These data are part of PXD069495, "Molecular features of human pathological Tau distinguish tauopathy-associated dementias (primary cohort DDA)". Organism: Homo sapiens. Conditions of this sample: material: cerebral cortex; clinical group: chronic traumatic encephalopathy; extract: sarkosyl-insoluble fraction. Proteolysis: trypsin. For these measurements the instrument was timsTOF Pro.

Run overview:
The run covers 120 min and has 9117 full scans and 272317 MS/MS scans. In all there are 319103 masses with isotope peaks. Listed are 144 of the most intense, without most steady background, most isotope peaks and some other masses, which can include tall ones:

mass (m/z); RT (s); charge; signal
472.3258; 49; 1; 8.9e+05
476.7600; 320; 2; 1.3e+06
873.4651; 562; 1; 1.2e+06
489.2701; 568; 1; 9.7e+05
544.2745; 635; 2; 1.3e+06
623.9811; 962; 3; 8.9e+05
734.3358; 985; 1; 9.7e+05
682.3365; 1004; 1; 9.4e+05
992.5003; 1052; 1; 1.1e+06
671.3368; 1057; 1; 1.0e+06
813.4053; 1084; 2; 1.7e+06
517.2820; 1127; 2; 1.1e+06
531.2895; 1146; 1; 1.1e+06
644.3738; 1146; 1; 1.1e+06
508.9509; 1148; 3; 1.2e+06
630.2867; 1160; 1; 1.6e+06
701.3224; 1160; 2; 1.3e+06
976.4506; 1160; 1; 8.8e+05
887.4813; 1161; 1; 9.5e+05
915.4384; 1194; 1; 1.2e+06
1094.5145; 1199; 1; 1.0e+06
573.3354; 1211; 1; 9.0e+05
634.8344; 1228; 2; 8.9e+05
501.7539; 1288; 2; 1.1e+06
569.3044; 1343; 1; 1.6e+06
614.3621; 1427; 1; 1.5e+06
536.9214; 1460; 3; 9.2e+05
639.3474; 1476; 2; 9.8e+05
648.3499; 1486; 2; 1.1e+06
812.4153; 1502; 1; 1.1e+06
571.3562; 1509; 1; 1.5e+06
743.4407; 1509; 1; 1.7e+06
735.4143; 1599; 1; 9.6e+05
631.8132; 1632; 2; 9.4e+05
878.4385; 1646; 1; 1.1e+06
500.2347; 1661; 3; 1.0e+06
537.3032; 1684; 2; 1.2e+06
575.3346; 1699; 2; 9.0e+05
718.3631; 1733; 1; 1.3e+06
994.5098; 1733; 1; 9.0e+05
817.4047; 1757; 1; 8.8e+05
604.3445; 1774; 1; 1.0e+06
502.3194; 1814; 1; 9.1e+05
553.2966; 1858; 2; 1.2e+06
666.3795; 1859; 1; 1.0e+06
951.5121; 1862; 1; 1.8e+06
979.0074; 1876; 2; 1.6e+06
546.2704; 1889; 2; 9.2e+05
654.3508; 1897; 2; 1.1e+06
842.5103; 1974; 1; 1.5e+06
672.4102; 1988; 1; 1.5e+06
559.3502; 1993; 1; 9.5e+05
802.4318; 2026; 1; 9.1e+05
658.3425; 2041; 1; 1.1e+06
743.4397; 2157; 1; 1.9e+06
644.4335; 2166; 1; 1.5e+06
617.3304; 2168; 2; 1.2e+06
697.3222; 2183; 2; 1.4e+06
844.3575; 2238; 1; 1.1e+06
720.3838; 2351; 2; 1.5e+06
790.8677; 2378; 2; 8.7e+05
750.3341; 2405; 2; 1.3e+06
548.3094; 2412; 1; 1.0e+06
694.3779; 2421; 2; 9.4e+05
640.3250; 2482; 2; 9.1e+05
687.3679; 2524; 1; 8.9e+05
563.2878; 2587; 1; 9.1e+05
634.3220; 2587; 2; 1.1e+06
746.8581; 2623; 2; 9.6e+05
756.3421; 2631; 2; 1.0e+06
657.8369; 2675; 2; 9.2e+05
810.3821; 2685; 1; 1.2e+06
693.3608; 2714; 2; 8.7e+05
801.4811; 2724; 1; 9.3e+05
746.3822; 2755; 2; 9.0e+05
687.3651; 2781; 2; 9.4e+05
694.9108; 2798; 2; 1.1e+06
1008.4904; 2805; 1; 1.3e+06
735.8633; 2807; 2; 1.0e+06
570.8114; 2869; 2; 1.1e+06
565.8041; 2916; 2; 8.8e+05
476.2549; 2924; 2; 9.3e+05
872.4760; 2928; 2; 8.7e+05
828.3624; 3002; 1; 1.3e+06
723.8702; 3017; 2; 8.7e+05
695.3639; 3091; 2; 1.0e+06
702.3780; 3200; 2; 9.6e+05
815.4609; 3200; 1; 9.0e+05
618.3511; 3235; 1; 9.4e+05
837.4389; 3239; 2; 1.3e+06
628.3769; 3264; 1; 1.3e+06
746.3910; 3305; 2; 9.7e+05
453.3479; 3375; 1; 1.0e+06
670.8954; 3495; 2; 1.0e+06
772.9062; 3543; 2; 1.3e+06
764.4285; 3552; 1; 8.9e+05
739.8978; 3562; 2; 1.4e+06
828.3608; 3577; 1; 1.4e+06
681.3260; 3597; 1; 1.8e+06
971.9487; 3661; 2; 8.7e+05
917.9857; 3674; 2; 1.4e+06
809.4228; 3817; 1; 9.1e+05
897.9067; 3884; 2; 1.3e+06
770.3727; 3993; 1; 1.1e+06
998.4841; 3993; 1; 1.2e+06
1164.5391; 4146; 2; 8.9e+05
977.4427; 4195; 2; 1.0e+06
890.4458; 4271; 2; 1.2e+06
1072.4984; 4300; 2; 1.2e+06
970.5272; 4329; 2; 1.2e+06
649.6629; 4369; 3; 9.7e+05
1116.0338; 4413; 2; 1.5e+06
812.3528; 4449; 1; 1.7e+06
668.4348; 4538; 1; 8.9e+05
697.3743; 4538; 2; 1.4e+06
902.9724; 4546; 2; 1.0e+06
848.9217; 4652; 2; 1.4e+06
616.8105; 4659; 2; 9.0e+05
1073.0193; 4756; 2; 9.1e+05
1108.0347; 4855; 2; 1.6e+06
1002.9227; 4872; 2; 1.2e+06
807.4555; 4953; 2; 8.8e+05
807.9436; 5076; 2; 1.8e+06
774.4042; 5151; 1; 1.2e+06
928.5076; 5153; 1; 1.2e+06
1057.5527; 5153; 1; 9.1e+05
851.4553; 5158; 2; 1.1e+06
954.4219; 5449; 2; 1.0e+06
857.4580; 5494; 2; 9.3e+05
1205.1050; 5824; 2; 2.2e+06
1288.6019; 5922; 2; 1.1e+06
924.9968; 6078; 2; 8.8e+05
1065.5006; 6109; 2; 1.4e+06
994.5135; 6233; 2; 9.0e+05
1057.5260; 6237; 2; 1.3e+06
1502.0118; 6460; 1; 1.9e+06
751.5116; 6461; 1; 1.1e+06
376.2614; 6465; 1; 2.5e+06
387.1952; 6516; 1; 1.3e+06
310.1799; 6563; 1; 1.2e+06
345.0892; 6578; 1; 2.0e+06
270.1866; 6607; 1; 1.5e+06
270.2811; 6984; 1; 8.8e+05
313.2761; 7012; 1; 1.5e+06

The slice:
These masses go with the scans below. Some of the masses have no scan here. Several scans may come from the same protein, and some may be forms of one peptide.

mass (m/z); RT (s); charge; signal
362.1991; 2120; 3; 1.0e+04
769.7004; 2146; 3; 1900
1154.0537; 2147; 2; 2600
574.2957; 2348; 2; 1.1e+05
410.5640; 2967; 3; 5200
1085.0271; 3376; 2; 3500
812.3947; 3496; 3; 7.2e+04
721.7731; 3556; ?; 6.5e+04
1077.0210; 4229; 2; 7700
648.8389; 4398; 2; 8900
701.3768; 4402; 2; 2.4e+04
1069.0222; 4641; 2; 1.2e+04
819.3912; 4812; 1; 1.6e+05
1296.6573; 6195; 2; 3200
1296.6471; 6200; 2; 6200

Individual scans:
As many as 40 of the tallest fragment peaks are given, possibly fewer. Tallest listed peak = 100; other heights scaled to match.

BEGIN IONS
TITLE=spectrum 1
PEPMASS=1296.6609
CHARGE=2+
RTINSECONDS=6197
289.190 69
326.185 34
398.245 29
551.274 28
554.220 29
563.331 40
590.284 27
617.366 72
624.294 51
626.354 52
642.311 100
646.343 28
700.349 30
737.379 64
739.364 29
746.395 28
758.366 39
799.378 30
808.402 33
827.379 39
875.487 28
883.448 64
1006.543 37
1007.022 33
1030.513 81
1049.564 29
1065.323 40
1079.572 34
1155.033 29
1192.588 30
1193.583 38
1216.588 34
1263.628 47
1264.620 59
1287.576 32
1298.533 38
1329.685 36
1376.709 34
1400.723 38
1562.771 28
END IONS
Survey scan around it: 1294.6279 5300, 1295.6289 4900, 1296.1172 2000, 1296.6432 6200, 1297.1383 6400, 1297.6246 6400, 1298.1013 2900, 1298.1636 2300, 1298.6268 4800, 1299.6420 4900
Ion assignments: y3 +AAK 289.190; y6 +SQL 617.366; y9 +NFQ 1006.543; y11 +AD 1192.588; y12 +A 1263.628; y13 +L 1376.709; y14 +W 1562.771; b6 642.311; b8 +LQ 883.448; b9 +F 1030.513; b10 +W 1216.588; b11 +L 1329.685; b12 +A 1400.723; b6-H2O 624.294; b7-H2O 737.379; y11 M+1 1193.583
Peptide: EDAVNILQFWLAADNFQSQLAAK
Chance of being right: 90%
Protein: A-kinase anchor protein 10, mitochondrial (AKAP10, O43572)

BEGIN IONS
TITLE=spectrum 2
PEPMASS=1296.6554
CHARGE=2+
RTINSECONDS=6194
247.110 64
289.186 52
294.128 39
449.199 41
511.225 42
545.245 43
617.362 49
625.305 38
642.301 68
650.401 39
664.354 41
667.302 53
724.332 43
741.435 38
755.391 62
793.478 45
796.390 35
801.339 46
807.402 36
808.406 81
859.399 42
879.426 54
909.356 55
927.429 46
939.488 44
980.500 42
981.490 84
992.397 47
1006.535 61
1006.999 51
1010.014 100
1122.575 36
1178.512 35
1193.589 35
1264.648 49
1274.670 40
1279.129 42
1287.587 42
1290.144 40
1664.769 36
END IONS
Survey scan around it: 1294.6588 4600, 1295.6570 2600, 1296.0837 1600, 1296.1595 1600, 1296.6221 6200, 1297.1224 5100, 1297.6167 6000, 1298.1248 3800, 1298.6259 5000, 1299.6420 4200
Same precursor as scan 1 and at about the same time. The peaks in common include that scan's b6, y3, y6 and y9.
Ion assignments: y3 +AAK 289.186; y6 +SQL 617.362; y9 +NFQ 1006.535; b6 642.301; b7 +L 755.391
Peptide: EDAVNILQFWLAADNFQSQLAAK
Chance of being right: 60%
Protein: A-kinase anchor protein 10, mitochondrial (AKAP10, O43572), if the peptide is right

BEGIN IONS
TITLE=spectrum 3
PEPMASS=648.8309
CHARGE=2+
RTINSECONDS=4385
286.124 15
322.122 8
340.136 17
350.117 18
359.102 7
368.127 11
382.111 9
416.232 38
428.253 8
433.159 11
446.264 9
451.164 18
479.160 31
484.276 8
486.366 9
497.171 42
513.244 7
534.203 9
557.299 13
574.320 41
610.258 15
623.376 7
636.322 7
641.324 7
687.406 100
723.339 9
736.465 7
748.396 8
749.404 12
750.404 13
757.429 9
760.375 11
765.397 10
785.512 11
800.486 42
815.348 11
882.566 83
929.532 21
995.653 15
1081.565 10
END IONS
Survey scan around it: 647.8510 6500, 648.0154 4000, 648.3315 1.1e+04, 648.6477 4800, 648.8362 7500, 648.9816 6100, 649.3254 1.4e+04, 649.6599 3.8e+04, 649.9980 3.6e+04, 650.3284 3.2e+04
Ion assignments: none made
Peptide: unknown

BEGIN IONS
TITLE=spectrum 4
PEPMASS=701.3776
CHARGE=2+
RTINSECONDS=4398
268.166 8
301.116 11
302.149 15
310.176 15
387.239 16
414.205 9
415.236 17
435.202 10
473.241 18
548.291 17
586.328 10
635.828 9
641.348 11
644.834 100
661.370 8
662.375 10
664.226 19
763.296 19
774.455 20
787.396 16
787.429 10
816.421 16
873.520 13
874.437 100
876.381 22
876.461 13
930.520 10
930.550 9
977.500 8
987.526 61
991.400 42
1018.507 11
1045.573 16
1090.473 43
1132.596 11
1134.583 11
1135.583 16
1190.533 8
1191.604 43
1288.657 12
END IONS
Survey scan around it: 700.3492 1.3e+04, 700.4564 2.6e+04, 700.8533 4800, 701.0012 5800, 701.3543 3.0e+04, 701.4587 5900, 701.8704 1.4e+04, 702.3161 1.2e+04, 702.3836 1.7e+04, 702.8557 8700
Ion assignments: y2 +YK 310.176; y3 +Y 473.241; y4 +L 586.328; y6 +SN 787.396; y7 +S 874.437; y8 +L 987.526; y9 +F 1134.583; y10 +G 1191.604; y11 +P 1288.657; y11^2+ 644.834; b3 +LPG 268.166; b4 +F 415.236; b8 816.421; y11-H2O^2+ 635.828; a4 387.239; int. PGF 302.149
Peptide: LPGFLSSNLYYK
Chance of being right: 99%
Protein: A-kinase anchor protein 10, mitochondrial (AKAP10, O43572)

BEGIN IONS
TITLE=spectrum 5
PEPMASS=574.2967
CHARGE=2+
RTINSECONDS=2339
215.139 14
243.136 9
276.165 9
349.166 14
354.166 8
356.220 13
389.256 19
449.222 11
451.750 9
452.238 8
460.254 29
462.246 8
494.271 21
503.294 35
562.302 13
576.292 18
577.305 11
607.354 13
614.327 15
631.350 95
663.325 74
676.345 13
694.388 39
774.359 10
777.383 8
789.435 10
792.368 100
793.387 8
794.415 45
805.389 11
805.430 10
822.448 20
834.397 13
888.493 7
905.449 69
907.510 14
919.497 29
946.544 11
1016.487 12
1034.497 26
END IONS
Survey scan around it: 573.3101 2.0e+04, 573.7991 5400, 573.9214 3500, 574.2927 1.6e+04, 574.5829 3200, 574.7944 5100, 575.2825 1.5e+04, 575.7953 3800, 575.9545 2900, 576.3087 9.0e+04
Ion assignments: y2 +C[+71.0371]R 349.166; y3 +I 462.246; y4 +N 576.292; y5 +S 663.325; y6 +E 792.368; y7 +I 905.449; y8 +E 1034.497; b2 +LE 243.136; b3 +I 356.220; y6-H2O 774.359; y8-H2O 1016.487; a2 215.139
Peptide: LEIESNIC[+71.0371]R
Chance of being right: 99%
Protein: A-kinase anchor protein 10, mitochondrial (AKAP10, O43572)

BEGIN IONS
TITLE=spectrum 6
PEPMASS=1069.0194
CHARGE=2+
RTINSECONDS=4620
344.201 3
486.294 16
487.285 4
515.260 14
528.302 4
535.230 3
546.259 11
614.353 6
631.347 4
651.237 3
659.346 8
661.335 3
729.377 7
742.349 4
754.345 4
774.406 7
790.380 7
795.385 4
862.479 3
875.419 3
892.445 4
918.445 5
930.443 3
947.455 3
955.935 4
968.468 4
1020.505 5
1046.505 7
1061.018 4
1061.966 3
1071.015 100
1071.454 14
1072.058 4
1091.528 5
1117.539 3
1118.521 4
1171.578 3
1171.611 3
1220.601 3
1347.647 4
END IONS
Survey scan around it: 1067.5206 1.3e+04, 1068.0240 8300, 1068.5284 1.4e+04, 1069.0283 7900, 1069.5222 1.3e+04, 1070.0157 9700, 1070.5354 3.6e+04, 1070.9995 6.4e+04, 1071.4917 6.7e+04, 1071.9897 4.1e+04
Ion assignments: y4 486.294; y5 +Q 614.353; y6 +D 729.377; y7 +Y 892.445; y8 +Q 1020.505; y9 +A 1091.528; y11 +QQ 1347.647; b3 +MIV 344.201; b5 +SD 546.259; b6 +I 659.346; b7 +M 790.380; b8 +Q 918.445; b9 +Q 1046.505; b10 +A 1117.539; y7-NH3 875.419; a6 631.347
Peptide: MIVSDIMQQAQYDQPLEK
Chance of being right: 99%
Protein: A-kinase anchor protein 10, mitochondrial (AKAP10, O43572)

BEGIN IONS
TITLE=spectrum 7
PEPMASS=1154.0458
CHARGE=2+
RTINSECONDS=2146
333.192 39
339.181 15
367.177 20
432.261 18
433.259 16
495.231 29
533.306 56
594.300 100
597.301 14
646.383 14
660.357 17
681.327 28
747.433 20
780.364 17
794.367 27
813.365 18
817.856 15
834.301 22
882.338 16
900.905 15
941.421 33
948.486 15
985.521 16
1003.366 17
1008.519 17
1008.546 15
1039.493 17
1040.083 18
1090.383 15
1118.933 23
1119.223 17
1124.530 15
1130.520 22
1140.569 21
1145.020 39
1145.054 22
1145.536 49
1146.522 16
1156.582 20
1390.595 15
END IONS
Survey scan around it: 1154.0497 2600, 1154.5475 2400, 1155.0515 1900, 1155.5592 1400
Ion assignments: y3 +ASR 333.192; y4 +V 432.261; y5 +T 533.306; y6 +L 646.383; y7 +T 747.433; y10 +SSS 1008.519; y19^2+ 1039.493; b4 367.177; b5 +Q 495.231; b6 +V 594.300; b7 +S 681.327; b9 +ME 941.421; b8-H2O 794.367; p-H2O^2+ 1145.054; p-NH3^2+ 1145.536
Peptide: AGTHQVSMETQESSSTLTVASR
Chance of being right: 99%
Protein: A-kinase anchor protein 10, mitochondrial (AKAP10, O43572)

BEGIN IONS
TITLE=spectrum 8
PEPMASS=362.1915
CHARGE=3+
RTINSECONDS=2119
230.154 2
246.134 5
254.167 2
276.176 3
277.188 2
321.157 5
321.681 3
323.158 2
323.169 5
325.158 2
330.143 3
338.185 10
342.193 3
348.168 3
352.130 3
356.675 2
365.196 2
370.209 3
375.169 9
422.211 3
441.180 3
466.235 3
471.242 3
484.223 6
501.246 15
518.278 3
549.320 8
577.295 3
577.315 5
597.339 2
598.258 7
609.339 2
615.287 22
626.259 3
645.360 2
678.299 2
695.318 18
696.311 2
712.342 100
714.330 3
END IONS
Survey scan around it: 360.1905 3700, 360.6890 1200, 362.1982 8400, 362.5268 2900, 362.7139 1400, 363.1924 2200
Ion assignments: y2 +YR 338.185; y3 +Y 501.246; y4 +N 615.287; y5 +P 712.342; y5^2+ 356.675; y2-NH3 321.157; y3-NH3 484.223; y4-NH3 598.258; y5-NH3 695.318; int. PNY 375.169; int. NYY 441.180
Peptide: PFKPNYYR
Chance of being right: 99%
Protein: S-adenosylhomocysteine hydrolase-like protein 1 (AHCYL1, O43865) (or a close relative)

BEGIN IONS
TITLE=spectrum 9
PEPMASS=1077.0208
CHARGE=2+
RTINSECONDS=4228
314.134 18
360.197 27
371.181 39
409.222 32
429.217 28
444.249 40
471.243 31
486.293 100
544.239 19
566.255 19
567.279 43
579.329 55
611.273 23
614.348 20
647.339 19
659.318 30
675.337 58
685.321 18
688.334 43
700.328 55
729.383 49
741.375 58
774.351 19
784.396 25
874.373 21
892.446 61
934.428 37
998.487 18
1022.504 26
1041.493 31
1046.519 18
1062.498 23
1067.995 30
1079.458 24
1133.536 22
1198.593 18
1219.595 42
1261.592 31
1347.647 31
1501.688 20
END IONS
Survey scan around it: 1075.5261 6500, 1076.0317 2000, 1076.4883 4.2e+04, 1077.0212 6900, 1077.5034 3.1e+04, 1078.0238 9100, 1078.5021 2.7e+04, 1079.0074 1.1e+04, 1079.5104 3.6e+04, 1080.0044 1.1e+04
Against scan 6, this peptide measures about 16.00 Da heavier. Recurring here: scan 6's y4, y5, y6, y7 and y11. Shifted by that mass: scan 6's b3 to 360.197, b6 to 675.337, b8 to 934.428, b9 to 1062.498, b10 to 1133.536.
Ion assignments: y4 486.293; y5 +Q 614.348; y6 +D 729.383; y7 +Y 892.446; y10 +QAQ 1219.595; y11 +Q 1347.647; b3 +M[+15.9949]IV 360.197; b6 +SDI 675.337; b8 +MQ 934.428; b9 +Q 1062.498; b10 +A 1133.536; b11 +Q 1261.592; b4-H2O 429.217; b5-H2O 544.239; a6 647.339; p-H2O^2+ 1067.995
Peptide: M[+15.9949]IVSDIMQQAQYDQPLEK
Chance of being right: 99%
Protein: A-kinase anchor protein 10, mitochondrial (AKAP10, O43572)

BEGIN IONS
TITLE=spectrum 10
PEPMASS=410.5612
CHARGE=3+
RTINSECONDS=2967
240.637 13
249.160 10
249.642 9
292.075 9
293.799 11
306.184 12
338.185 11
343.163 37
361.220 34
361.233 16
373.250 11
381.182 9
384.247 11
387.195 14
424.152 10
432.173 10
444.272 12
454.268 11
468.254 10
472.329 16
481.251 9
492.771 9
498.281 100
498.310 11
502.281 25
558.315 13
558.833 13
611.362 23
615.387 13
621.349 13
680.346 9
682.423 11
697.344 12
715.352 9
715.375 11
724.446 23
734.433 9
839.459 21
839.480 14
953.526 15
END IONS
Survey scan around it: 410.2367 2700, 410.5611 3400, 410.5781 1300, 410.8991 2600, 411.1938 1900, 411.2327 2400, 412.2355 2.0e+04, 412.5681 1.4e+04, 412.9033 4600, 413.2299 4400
Ion assignments: y3 +SVR 361.220; y4 +H 498.281; y4^2+ 249.642; y5 +I 611.362; y5^2+ 306.184; y6 +L 724.446; y7 +D 839.480; y8 +N 953.526; y4-NH3 481.251; y4-H2O^2+ 240.637; y8-H2O^2+ 468.254; b6-NH3 715.375; a2 249.160; int. IHS 338.185; int. LND 343.163
Peptide: YLNDLIHSVR
Chance of being right: 99%
Protein: A-kinase anchor protein 10, mitochondrial (AKAP10, O43572)

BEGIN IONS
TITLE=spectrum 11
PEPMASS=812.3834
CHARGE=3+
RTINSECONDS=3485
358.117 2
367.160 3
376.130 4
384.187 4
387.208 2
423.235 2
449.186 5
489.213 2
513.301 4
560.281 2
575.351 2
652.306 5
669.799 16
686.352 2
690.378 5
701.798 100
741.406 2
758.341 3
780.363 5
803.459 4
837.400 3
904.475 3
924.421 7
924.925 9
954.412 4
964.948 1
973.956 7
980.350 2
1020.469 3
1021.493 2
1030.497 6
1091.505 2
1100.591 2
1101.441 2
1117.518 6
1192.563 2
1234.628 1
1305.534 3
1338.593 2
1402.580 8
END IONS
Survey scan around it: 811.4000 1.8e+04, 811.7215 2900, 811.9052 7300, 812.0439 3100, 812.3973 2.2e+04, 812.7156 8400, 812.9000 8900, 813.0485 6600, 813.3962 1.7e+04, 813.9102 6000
Ion assignments: y5 575.351; y6 +D 690.378; y7 +I 803.459; y11 1234.628; y12^2+ +H 686.352; y15^2+ +NMG 837.400; y16^2+ +C[+71.0371] 924.421; y17^2+ +V 973.956; y18^2+ +I 1030.497; y19^2+ +C[+71.0371] 1117.518; b3 +NSC[+71.0371] 376.130; b4 +I 489.213; b12 1402.580; y17-H2O^2+ 964.948; y18-H2O^2+ 1021.493; b3-H2O 358.117; int. C[+71.0371]IV 387.208; y16^2+ M+1 924.925
Peptide: NSC[+71.0371]IVC[+71.0371]NMGHSNTEIDVTSLR
Chance of being right: 99%
Protein: S-adenosylhomocysteine hydrolase-like protein 1 (AHCYL1, O43865)

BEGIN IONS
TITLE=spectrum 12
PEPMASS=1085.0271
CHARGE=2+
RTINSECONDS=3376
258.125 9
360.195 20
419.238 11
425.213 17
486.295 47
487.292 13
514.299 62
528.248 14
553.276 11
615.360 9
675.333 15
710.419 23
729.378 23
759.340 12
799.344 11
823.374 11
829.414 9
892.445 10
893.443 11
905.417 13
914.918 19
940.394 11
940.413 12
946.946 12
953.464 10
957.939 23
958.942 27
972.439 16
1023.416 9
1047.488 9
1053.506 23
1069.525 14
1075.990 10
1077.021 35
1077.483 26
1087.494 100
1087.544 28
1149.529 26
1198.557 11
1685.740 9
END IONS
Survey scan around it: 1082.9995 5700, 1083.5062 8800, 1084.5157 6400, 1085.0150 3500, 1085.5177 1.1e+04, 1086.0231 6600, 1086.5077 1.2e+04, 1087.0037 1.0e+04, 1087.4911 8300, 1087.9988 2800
Relative to scan 9, the neutral mass is about 16.01 Da heavier. The peaks in common include scan 9's b3, b6, y4, y6 and y7. Moved by the same mass: scan 9's b10 to 1149.529.
Ion assignments: y4 486.295; y6 +DQ 729.378; y7 +Y 892.445; y15^2+ 905.417; b3 +M[+15.9949]IV 360.195; b6 +SDI 675.333; b10 1149.529; p-H2O^2+ 1075.990
Peptide: M[+15.9949]IVSDIM[+15.9949]QQAQYDQPLEK
Chance of being right: 90%
Protein: A-kinase anchor protein 10, mitochondrial (AKAP10, O43572)

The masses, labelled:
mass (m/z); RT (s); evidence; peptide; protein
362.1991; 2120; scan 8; PFKPNYYR; AHCYL1 (or a close relative)
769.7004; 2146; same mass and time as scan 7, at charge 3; AGTHQVSMETQESSSTLTVASR; AKAP10
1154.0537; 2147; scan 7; AGTHQVSMETQESSSTLTVASR; AKAP10
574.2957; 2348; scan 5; LEIESNIC[+71.0371]R; AKAP10
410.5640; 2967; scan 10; YLNDLIHSVR; AKAP10
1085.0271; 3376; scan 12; M[+15.9949]IVSDIM[+15.9949]QQAQYDQPLEK; AKAP10
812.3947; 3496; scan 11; NSC[+71.0371]IVC[+71.0371]NMGHSNTEIDVTSLR; AHCYL1
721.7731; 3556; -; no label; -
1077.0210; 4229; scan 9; M[+15.9949]IVSDIMQQAQYDQPLEK; AKAP10
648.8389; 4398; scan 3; no label; -
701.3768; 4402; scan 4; LPGFLSSNLYYK; AKAP10
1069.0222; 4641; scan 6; MIVSDIMQQAQYDQPLEK; AKAP10
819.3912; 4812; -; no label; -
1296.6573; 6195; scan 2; EDAVNILQFWLAADNFQSQLAAK (uncertain); AKAP10, if the peptide is right
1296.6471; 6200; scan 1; EDAVNILQFWLAADNFQSQLAAK; AKAP10

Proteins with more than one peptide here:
- Scans 1, 4, 5, 6, 7, 9, 10 and 12: 6 peptides of A-kinase anchor protein 10, mitochondrial (AKAP10, O43572). These scans cover residues 255-276, 400-422, 459-467, 492-513 and 641-658 of its 662 residues. Scan 2 may belong here too.
- Scans 8 and 11: 2 peptides of S-adenosylhomocysteine hydrolase-like protein 1 (AHCYL1, O43865). These scans cover residues 390-410 and 522-529 of its 530 residues. 1 of the peptides could also come from a close relative.